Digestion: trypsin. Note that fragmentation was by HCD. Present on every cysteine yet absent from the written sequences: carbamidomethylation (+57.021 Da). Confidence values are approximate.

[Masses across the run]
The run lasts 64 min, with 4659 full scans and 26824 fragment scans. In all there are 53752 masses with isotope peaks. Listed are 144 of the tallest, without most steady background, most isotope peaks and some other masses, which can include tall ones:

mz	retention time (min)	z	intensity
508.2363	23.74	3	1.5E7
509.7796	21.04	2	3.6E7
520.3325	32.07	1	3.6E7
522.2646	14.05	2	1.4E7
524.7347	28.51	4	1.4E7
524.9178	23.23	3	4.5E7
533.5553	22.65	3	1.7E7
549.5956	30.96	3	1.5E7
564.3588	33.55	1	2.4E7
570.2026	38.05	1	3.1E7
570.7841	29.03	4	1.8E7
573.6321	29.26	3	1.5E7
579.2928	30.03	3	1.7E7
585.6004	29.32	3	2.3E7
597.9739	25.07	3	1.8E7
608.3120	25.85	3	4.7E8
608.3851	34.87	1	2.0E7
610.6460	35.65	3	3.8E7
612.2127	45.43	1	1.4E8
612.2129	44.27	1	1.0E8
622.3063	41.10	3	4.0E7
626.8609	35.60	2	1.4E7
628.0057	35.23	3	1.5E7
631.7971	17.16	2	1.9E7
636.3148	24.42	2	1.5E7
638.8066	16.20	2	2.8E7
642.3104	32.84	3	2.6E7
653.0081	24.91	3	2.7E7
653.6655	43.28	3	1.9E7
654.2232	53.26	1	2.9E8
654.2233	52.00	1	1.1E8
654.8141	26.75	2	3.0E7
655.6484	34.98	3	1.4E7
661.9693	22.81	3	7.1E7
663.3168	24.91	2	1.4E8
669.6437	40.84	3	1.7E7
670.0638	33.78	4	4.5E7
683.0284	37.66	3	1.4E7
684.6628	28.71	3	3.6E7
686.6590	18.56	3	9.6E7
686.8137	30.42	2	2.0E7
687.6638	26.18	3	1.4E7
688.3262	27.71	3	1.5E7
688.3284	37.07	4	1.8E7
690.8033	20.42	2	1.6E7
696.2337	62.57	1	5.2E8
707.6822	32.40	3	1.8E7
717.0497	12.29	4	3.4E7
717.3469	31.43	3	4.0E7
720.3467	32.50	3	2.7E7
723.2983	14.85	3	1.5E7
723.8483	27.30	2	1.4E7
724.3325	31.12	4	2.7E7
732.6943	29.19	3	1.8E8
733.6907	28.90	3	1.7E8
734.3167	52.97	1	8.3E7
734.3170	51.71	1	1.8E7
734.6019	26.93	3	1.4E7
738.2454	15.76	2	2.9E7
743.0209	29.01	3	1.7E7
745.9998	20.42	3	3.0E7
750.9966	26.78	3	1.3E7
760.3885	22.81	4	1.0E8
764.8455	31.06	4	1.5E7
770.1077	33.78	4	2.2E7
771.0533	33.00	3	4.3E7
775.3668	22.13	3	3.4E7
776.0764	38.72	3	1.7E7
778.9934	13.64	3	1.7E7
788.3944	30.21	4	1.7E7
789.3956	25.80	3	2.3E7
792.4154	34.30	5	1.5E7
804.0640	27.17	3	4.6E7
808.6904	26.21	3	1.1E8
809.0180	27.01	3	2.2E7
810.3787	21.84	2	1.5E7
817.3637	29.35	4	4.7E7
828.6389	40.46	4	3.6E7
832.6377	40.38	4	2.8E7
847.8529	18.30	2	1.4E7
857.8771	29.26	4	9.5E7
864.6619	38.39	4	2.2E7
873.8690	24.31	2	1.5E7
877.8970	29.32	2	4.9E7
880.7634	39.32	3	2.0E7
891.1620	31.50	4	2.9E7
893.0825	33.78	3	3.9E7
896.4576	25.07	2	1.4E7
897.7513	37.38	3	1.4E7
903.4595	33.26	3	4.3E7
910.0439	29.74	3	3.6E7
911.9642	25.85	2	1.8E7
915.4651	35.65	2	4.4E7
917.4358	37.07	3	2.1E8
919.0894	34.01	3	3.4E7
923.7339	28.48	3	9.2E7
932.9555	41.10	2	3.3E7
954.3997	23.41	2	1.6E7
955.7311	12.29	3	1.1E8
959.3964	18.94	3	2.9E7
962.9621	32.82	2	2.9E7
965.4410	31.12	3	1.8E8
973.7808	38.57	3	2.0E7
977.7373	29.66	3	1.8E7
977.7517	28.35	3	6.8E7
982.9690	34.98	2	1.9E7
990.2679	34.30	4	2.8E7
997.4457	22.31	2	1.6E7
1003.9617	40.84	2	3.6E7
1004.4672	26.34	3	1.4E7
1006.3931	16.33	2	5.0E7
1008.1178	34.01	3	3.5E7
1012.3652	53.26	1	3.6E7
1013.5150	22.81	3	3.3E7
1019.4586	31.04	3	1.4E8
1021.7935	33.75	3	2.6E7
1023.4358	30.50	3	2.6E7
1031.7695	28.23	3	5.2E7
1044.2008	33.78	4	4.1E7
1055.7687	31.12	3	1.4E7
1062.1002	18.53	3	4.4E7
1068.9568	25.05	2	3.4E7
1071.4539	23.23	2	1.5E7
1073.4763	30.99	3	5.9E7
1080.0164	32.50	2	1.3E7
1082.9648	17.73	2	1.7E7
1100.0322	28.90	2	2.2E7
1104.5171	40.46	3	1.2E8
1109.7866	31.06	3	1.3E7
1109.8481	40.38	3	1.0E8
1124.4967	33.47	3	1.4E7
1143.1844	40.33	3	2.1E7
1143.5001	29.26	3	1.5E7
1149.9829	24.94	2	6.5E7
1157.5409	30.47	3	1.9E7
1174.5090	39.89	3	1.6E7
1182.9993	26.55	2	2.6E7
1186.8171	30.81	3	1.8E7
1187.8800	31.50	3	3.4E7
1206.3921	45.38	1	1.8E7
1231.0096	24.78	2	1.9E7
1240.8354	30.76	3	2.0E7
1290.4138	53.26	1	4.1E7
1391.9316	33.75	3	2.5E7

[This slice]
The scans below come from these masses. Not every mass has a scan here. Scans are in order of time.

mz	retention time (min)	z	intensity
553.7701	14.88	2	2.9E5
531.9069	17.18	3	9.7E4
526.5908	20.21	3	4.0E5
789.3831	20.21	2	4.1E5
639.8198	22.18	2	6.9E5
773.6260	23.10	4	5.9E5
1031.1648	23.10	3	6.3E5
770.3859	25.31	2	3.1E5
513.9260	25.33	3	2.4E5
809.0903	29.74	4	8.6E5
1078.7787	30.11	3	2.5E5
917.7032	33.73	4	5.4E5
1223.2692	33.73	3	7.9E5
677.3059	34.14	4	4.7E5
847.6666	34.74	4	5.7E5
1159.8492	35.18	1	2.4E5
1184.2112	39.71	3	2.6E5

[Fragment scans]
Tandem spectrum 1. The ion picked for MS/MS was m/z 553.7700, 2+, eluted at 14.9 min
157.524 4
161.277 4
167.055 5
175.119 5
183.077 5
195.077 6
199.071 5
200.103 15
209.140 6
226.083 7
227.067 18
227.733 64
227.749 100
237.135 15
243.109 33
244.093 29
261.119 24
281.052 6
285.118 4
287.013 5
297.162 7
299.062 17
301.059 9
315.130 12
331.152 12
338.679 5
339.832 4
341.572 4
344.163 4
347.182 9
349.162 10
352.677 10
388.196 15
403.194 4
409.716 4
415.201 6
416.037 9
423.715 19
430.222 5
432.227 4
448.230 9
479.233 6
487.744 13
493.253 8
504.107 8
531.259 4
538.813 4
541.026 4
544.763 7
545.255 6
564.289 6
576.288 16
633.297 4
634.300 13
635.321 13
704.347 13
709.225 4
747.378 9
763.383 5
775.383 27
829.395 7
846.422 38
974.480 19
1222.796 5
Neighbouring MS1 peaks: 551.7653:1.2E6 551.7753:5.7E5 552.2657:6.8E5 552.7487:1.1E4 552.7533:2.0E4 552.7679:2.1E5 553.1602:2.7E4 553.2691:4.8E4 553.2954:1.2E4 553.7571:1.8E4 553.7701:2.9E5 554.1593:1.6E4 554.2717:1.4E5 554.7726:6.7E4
Peak identities: b8 at 846.422; y2-H2O at 243.109; y2-NH3 at 244.093; b7 at 775.383; y2 at 261.119; b9 at 974.480; b8^2 at 423.715; b5 at 576.288; b7^2 at 388.196; int. HV at 237.135; int. QA at 200.103; b6 at 704.347; b9^2 at 487.744; y3-NH3 at 315.130; b3-H2O at 331.152; b6^2 at 352.677; b3 at 349.162; b4 at 448.230; int. HVQQ at 493.253; b8-NH3 at 829.395; precursor-H2O^2 at 544.763; int. HV-CO at 209.140; b2-NH3 at 195.077; precursor-NH3^2 at 545.255; b8-NH3^2 at 415.201; b9-NH3^2 at 479.233; b4-H2O at 430.222; y4 at 403.194; b6-NH3^2 at 344.163
Rank 1: NPHVQQAAQN
P(correct): 99%

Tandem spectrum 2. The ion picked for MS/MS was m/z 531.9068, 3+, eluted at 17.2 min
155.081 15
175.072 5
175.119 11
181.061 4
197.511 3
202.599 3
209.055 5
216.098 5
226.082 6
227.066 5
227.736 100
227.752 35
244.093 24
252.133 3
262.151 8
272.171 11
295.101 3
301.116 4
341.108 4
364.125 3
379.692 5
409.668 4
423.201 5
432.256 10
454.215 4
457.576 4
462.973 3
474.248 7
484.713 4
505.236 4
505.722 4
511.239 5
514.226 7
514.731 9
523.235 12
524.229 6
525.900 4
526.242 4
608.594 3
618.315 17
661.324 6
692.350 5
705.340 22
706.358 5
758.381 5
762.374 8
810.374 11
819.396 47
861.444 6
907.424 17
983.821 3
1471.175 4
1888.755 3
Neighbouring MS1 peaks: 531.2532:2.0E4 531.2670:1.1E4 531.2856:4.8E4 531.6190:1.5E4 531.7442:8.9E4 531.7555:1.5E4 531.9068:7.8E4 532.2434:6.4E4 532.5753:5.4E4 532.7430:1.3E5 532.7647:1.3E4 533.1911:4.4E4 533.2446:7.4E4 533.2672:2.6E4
Peak identities: y1 at 175.119; y2 at 262.151; y6 at 661.324; b2 at 227.066; y7 at 758.381; y7^2 at 379.692; b2-H2O at 209.055; precursor-H2O^3 at 525.900; b7-H2O^2 at 409.668; y4 at 505.236; b3 at 364.125
Rank 1: [-17.0265]-QDHCKPSPGVNESR
P(correct): 90%
Likely co-fragmented peptide: DQGGSGEGLSR, 2+, precursor 531.74. Ions: b2 at 244.093; b3 at 301.116; y4 at 432.256; y8 at 762.374; y9 at 819.396

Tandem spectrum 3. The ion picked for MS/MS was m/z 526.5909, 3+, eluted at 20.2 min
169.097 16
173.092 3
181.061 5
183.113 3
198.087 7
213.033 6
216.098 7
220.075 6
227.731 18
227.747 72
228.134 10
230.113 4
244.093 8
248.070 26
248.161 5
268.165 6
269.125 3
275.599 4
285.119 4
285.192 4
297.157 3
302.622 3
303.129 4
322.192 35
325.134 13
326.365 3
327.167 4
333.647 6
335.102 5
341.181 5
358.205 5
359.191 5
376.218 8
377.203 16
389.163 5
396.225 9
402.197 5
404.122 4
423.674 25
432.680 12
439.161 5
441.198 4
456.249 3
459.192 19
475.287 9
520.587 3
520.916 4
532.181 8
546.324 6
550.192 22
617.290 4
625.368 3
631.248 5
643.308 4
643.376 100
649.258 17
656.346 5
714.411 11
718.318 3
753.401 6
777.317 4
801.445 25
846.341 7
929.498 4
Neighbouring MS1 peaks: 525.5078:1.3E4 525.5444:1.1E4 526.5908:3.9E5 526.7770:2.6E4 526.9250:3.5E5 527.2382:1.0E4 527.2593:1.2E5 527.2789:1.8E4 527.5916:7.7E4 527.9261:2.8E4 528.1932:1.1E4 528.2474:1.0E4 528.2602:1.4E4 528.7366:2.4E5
Peak identities: y6 at 643.376; y6^2 at 322.192; b2 at 248.070; y8 at 801.445; b5 at 550.192; b6 at 649.258; int. AP at 169.097; y7 at 714.411; int. QV at 228.134; int. PAVQ at 396.225; y4 at 475.287; y3 at 376.218; b5-H2O at 532.181; b8-H2O at 846.341; int. SQ-H2O at 198.087; int. SQ at 216.098; int. PAV at 268.165; y5 at 546.324; a2 at 220.075; b3 at 335.102; y3-NH3 at 359.191; b6-H2O at 631.248; y3-H2O at 358.205; int. SSQV at 402.197; y2 at 248.161; b4-H2O at 404.122; int. QT at 230.113; int. SAPA at 327.167; precursor-NH3^3 at 520.916; y9 at 929.498; int. SSQ at 303.129; b7 at 777.317; int. SSQ-H2O at 285.119; y9-H2O^2 at 456.249; precursor-H2O^3 at 520.587; y6-H2O at 625.368
Rank 1: SCSSQVQSAPAVQTK
P(correct): 99%

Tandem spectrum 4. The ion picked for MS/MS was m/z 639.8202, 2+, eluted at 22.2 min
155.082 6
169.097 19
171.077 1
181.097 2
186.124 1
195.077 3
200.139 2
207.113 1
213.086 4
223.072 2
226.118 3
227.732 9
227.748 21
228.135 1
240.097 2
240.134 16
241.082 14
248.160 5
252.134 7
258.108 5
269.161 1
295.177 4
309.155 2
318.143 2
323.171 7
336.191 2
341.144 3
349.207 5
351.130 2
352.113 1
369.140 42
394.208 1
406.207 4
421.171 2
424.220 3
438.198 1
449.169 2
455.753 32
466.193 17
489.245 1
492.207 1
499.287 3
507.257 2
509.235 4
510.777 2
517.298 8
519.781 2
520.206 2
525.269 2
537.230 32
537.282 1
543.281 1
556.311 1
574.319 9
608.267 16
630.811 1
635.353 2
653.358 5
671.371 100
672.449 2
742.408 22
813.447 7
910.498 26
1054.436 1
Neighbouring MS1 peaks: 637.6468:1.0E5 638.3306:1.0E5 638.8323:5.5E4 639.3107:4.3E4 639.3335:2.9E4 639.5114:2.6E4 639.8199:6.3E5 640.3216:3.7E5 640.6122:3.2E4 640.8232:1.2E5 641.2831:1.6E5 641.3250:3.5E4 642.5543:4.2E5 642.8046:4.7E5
Peak identities: y7 at 671.371; b3 at 369.140; y10^2 at 455.753; b5 at 537.230; y10 at 910.498; y8 at 742.408; int. PA at 169.097; b4 at 466.193; b6 at 608.267; int. PAA at 240.134; b2 at 241.082; y6 at 574.319; y5 at 517.298; int. PGP at 252.134; int. APGP at 323.171; y9 at 813.447; int. PG at 155.082; int. EQ at 258.108; y2 at 248.160; y3 at 349.207; y7-H2O at 653.358; a2 at 213.086; a5 at 509.235; int. PGPAT at 424.220; a3 at 341.144; y5-H2O at 499.287; int. QP at 226.118; y11-H2O^2 at 510.777; b2-H2O at 223.072; b3-H2O at 351.130; int. EQ-H2O at 240.097; int. PGPATT at 525.269; y11^2 at 519.781; b4-NH3 at 449.169; b5-NH3 at 520.206; y7^2 at 336.191; int. PAAPG at 394.208; precursor-H2O^2 at 630.811; b3-NH3 at 352.113; y6-H2O at 556.311; a4 at 438.198
Rank 1: [-17.0265]-QEQPAAPGPATTK
P(correct): 99%

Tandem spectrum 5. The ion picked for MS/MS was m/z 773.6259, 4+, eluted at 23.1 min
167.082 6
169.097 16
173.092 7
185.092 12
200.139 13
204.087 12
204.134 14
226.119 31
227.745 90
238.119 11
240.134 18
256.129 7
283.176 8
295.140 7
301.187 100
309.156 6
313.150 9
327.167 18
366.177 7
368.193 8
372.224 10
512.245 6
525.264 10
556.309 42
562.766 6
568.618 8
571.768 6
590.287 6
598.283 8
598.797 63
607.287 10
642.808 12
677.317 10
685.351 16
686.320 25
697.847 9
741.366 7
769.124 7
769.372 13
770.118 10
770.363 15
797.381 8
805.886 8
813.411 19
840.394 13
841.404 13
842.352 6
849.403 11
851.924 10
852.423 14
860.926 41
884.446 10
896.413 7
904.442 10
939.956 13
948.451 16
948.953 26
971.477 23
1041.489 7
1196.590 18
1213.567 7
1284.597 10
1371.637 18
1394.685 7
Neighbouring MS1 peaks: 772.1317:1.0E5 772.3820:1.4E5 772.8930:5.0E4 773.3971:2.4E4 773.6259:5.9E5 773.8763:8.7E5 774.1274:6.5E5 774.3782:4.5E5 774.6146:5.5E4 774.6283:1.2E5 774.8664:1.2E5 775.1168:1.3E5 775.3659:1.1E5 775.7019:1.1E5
Peak identities: y3 at 301.187; y12^2 at 598.797; y6 at 556.309; y18^2 at 860.926; int. PQ at 226.119; b20^2+i at 948.953; b14^2 at 686.320; y10 at 971.477; y8 at 813.411; y12 at 1196.590; int. TPQ at 327.167; int. PAA at 240.134; b14 at 1371.637; int. PA at 169.097; y7 at 685.351; b20^2 at 948.451; b16^2 at 770.363; y2 at 204.134; y18-H2O^2+i at 852.423; b2 at 200.139; precursor-NH3^4 at 769.372; y20^2 at 939.956; b18-H2O^2 at 840.394; b13^2 at 642.808; int. SP at 185.092; int. ASP-H2O at 238.119; b18^2 at 849.403; y18-H2O^2 at 851.924; b13 at 1284.597; y4 at 372.224; b14-H2O^2 at 677.317; y9 at 884.446; y19^2 at 904.442; int. PAASPT at 525.264; b12^2 at 607.287; y14^2 at 697.847; int. PQS at 313.150; y3-H2O at 283.176; b12-H2O^2 at 598.283; int. PAAQ at 368.193; b17^2 at 805.886; int. PQS-H2O at 295.140; b12 at 1213.567; int. ASP at 256.129; precursor-H2O^4 at 769.124; b10 at 1041.489; int. TA at 173.092; y15^2 at 741.366; y14 at 1394.685; y12-NH3^2 at 590.287; b11-H2O^2 at 562.766; int. SP-H2O at 167.082; int. TPQ-H2O at 309.156; b11^2 at 571.768; b10-H2O^2 at 512.245
Rank 1: AKPAAQSEEETAASPAASPTPQSAQEPSAPGK
P(correct): 99%

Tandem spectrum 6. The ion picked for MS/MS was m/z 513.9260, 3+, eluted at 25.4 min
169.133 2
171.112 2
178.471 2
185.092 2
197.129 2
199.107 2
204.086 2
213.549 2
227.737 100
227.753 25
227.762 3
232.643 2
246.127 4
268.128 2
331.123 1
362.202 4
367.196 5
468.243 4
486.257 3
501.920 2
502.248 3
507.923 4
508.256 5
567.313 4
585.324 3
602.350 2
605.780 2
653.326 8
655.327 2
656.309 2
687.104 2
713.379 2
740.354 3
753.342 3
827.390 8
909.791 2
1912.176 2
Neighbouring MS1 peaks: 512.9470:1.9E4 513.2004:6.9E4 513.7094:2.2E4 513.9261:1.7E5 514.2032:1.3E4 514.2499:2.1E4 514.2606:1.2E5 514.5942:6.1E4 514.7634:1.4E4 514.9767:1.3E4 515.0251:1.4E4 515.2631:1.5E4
Peak identities: y6 at 653.326; y8 at 827.390; b4-H2O at 367.196; precursor-NH3^3 at 508.256; b5-H2O at 468.243; precursor-H2O^3 at 507.923; b6-H2O at 567.313; y3 at 362.202; b5 at 486.257; y7 at 740.354; b6 at 585.324; b7 at 713.379; b3-H2O at 268.128; a2 at 171.112; b2 at 199.107
Rank 1: TPSVTVQSSGSFSQK
P(correct): 99%

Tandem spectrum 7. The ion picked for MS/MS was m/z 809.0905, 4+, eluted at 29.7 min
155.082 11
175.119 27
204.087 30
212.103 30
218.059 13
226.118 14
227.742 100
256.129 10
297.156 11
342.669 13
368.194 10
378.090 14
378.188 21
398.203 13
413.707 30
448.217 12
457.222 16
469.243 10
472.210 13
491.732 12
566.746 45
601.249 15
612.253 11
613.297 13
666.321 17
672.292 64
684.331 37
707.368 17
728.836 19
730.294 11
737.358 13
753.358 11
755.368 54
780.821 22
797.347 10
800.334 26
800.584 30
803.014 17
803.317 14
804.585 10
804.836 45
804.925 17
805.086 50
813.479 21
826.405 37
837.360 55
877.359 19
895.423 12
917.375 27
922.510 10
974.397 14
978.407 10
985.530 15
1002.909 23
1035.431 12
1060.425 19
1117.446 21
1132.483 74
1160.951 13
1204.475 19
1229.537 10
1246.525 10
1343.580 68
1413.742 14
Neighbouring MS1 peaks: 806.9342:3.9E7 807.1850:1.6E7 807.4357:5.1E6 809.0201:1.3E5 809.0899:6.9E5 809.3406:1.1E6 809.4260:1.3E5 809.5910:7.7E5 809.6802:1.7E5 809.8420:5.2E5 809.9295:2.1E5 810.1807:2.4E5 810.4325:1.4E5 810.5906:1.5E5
Peak identities: y9 at 1132.483; y11 at 1343.580; y11^2 at 672.292; y14^2 at 837.360; b10 at 755.368; precursor-NH3^4+i at 805.086; y9^2 at 566.746; precursor-NH3^4 at 804.836; b11 at 826.405; b9 at 684.331; int. PN at 212.103; y15^2 at 917.375; y1 at 175.119; y13-NH3^2 at 800.334; y17^2 at 1002.909; y19^2 at 1117.446; y12^2 at 728.836; y18^2 at 1060.425; y6 at 877.359; y21^2 at 1204.475; b9-H2O at 666.321; y4 at 601.249; y16^2 at 974.397; y21^3 at 803.317; int. PGA at 226.118; int. CGC at 378.090; b5 at 398.203; b10-H2O at 737.358; y3 at 472.210; y20^2 at 1160.951; b8 at 613.297; int. CG at 218.059; b12-H2O at 895.423; y8 at 1035.431; y5 at 730.294; int. PGAA at 297.156; int. PG at 155.082; y7 at 978.407; precursor-H2O^4 at 804.585; b15 at 1229.537; y10 at 1246.525; b6 at 469.243; b3 at 256.129; int. PGAAA at 368.194
Rank 1: TPGAAASGAAASSNDGNCGCLPNPGTFEECHR
P(correct): 50%
Lower-ranked matches: PTGAAASGAAASSNDGNCGCLPNPGTFEECHR (prob. 50%)
The peaks leave doubt about the order of one residue pair.

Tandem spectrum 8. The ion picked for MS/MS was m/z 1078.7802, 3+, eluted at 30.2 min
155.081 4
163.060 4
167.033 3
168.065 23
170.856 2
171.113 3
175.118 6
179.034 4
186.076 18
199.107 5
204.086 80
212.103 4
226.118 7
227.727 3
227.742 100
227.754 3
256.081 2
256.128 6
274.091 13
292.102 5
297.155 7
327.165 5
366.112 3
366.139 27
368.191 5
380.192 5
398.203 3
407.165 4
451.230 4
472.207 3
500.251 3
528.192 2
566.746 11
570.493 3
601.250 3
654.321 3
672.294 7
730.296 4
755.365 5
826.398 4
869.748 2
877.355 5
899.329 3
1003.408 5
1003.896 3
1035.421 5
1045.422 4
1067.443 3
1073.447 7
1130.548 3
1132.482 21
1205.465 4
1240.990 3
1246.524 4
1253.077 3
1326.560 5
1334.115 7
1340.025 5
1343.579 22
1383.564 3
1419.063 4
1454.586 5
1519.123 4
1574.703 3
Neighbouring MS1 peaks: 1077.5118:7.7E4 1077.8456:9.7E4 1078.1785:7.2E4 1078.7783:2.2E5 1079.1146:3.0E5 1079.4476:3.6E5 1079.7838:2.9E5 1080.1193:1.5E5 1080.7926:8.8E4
Peak identities: y11 at 1343.579; y9 at 1132.482; y9^2 at 566.746; y11^2 at 672.294; int. PGAA at 297.155; int. PGA at 226.118; y1 at 175.118; b3 at 256.128; y25^2 at 1340.025; b4 at 327.165; y8 at 1035.421; y17^2 at 1003.408; int. PGAAA at 368.191; y11-NH3 at 1326.560; b5-H2O at 380.192; y6 at 877.355; b2 at 199.107; y28^2 at 1454.586; b10 at 755.365; b6-H2O at 451.230; b11 at 826.398; y5 at 730.296; y27^2 at 1419.063; y10 at 1246.524; b5 at 398.203; y4 at 601.250; y3 at 472.207; a2 at 171.113
Rank 1: TPGAAASGAAASSNDGN[+0.9840]CGCLPNPGTFEECHR
P(correct): 80%
Lower-ranked matches: TPGAAASGAAASSN[+0.9840]DGNCGCLPNPGTFEECHR (prob. 10%)
Same sequence; the site is what is uncertain.

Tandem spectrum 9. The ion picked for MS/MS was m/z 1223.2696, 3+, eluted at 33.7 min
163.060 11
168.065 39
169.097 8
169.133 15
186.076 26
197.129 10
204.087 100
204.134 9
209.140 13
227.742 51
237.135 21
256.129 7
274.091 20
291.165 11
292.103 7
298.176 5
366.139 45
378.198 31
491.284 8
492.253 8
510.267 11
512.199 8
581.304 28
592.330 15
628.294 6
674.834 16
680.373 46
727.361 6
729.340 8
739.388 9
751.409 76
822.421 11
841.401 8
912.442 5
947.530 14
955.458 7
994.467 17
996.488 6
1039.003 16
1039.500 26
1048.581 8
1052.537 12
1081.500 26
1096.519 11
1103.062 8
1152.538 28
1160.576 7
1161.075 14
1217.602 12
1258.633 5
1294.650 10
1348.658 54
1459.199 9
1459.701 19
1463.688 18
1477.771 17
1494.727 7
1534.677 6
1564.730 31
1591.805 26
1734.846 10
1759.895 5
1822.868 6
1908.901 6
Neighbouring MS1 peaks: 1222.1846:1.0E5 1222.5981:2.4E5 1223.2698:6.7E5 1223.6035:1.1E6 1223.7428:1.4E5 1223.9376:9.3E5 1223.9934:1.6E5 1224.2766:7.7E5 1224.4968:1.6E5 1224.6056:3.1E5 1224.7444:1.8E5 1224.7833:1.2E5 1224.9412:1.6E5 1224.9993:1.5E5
Peak identities: b8 at 751.409; y14 at 1348.658; b7 at 680.373; y16 at 1564.730; y4 at 378.198; b6 at 581.304; y12 at 1152.538; b16 at 1591.805; y11 at 1081.500; y22^2+i at 1039.500; b2 at 237.135; y30^2+i at 1459.701; y15 at 1463.688; b15 at 1477.771; y10 at 994.467; y14^2 at 674.834; y22^2 at 1039.003; int. PV-CO at 169.133; y6 at 592.330; b10 at 947.530; b24^2+i at 1161.075; a2 at 209.140; precursor-NH3^3 at 1217.602; b22^2 at 1052.537; b5 at 510.267; y3 at 291.165; y8 at 822.421; int. PV at 197.129; y18 at 1734.846; y30^2 at 1459.199; b15^2 at 739.388; y2 at 204.134; b5-H2O at 492.253; int. AP at 169.097; b23^2 at 1103.062; y5 at 491.284; b11 at 1048.581; b24^2 at 1160.576; y31^2 at 1494.727; int. PAS at 256.129; y20 at 1908.901; int. PVTSEN at 628.294; b18 at 1759.895; int. PVT at 298.176; b26^2 at 1258.633
Rank 1: HVSSVAVAPVTSENVNPASSGITDPVASGDTETLSSGK
P(correct): 99%

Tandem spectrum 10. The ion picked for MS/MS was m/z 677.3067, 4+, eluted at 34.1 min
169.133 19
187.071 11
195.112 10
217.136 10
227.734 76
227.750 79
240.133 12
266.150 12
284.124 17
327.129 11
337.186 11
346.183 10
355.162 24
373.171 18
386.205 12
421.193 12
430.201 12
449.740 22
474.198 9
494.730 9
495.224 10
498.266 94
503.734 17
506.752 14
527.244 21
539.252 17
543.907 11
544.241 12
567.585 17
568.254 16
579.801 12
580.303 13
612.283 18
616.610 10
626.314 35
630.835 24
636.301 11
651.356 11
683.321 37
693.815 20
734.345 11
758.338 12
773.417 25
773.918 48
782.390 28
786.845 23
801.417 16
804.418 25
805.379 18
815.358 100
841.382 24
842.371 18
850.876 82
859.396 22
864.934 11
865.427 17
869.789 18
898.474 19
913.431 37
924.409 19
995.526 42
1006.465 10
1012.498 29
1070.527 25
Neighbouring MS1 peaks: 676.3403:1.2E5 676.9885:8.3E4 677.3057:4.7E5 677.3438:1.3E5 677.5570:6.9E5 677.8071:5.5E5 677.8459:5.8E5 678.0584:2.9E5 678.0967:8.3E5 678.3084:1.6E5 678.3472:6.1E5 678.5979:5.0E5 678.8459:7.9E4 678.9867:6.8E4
Peak identities: y15^2 at 815.358; y16^2 at 850.876; y6 at 683.321; y8 at 913.431; y9 at 1012.498; y7 at 782.390; b7-H2O at 841.382; y14^2 at 786.845; b7 at 859.396; y12^2 at 693.815; y17^2 at 924.409; y5 at 612.283; b7-NH3 at 842.371; b9^2 at 539.252; y16^3 at 567.585; b8^2 at 503.734; y9^2 at 506.752; y13^2 at 758.338; b2-H2O at 240.133; b7^2 at 430.201; b7-H2O^2 at 421.193; b3 at 386.205; y15^3+i at 544.241; int. PDN at 327.129; int. GE at 187.071; y11^2 at 636.301; y15^3 at 543.907; y3 at 346.183; y17^3 at 616.610; b8 at 1006.465; b8-NH3^2 at 495.224; int. PDNF at 474.198; b8-H2O^2 at 494.730
Rank 1: EKQPDNFFAGGEDCVVMVAHENGR
P(correct): 99%

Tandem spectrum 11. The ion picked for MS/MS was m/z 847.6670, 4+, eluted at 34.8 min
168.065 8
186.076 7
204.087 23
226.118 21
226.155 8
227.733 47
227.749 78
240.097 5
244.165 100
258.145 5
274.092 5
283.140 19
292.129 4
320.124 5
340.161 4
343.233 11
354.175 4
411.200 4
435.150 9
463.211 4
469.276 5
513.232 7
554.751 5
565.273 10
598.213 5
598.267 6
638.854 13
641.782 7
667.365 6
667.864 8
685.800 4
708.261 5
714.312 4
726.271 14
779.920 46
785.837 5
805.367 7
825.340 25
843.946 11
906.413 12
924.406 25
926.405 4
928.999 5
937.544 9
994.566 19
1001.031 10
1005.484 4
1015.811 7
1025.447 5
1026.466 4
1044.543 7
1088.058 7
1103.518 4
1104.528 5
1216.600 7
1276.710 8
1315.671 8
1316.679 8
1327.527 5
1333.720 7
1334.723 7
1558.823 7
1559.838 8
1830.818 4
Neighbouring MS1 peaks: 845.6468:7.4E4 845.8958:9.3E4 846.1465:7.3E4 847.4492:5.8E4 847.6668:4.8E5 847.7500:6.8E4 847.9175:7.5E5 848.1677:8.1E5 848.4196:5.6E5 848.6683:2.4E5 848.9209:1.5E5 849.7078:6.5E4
Peak identities: y2 at 244.165; y15^2 at 779.920; b8 at 924.406; b7 at 825.340; int. QP at 226.118; y9 at 994.566; int. PQG at 283.140; b6 at 726.271; y12^2 at 638.854; y3 at 343.233; y16^2 at 843.946; y20^2 at 1001.031; int. PQGPGQ at 565.273; b4 at 435.150; y8 at 937.544; y12 at 1276.710; y15+i at 1559.838; y2-H2O at 226.155; y13^2+i at 667.864; y13+i at 1334.723; y15 at 1558.823; y22^2 at 1088.058; y21^2 at 1044.543; y13 at 1333.720; y13^2 at 667.365; y8^2 at 469.276; b5 at 598.213; b9 at 1025.447; int. SGL at 258.145; y18^2 at 928.999; b6-H2O at 708.261; b3 at 320.124; a3 at 292.129; int. QPQ at 354.175; int. QGPG at 340.161; int. QPQG at 411.200
Rank 1: FGDDYQVVTTSSSGSGLQPQGPGQGPQQQLVPK
P(correct): 99%

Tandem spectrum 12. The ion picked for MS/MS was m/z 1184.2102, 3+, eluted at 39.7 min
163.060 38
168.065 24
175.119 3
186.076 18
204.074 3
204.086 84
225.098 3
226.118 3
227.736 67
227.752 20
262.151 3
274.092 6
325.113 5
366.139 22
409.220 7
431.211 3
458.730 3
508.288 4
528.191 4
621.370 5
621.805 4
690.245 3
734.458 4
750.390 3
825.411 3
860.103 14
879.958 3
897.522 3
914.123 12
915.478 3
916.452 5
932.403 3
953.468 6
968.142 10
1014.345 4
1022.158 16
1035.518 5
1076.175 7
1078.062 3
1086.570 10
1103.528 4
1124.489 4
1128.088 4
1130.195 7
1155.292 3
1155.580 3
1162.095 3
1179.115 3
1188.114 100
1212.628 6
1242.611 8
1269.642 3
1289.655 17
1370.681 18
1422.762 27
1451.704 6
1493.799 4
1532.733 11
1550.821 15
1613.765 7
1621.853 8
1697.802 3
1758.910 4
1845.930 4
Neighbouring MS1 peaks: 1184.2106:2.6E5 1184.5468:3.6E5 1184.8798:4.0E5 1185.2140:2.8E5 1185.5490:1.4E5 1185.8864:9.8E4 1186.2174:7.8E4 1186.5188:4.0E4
Peak identities: Y1^2 at 1188.114; ox HexNAc at 204.086; y12 at 1422.762; ox HexNAc-2H2O at 168.065; ox HexHexNAc at 366.139; ox HexNAc-H2O at 186.076; Y3^2 at 1370.681; Y2^2 at 1289.655; Y5^3 at 1022.158; y14 at 1550.821; Y2^3 at 860.103; Y3^3 at 914.123; Y5^2 at 1532.733; Y4^3 at 968.142; Y0^2 at 1086.570; y15 at 1621.853; y3 at 409.220; y10 at 1212.628; Y4^2 at 1451.704; y5 at 621.370; y13 at 1493.799; y6 at 734.458; y17 at 1845.930; y4 at 508.288; y16 at 1758.910; ox Hex2HexNAc at 528.191; y2 at 262.151; int. GAP at 226.118; y16^2 at 879.958; y7 at 897.522; int. SH at 225.098; b8 at 750.390; y1 at 175.119
Rank 1: LN[+1378.4757]VSHAGAPLGEEYILVFSR
P(correct): 90%

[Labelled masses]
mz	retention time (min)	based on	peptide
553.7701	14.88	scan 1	NPHVQQAAQN
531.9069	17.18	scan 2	[-17.0265]-QDHCKPSPGVNESR
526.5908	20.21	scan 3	SCSSQVQSAPAVQTK
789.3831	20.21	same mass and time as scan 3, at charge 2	SCSSQVQSAPAVQTK
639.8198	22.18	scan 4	[-17.0265]-QEQPAAPGPATTK
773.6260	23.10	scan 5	AKPAAQSEEETAASPAASPTPQSAQEPSAPGK
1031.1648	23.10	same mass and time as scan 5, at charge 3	AKPAAQSEEETAASPAASPTPQSAQEPSAPGK
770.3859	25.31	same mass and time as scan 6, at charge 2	TPSVTVQSSGSFSQK
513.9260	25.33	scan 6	TPSVTVQSSGSFSQK
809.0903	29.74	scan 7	TPGAAASGAAASSNDGNCGCLPNPGTFEECHR (uncertain)
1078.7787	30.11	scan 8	TPGAAASGAAASSNDGN[+0.9840]CGCLPNPGTFEECHR (site uncertain)
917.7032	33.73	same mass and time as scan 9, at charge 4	HVSSVAVAPVTSENVNPASSGITDPVASGDTETLSSGK
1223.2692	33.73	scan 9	HVSSVAVAPVTSENVNPASSGITDPVASGDTETLSSGK
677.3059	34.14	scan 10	EKQPDNFFAGGEDCVVMVAHENGR
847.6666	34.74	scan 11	FGDDYQVVTTSSSGSGLQPQGPGQGPQQQLVPK
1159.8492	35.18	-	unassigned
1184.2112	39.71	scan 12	LN[+1378.4757]VSHAGAPLGEEYILVFSR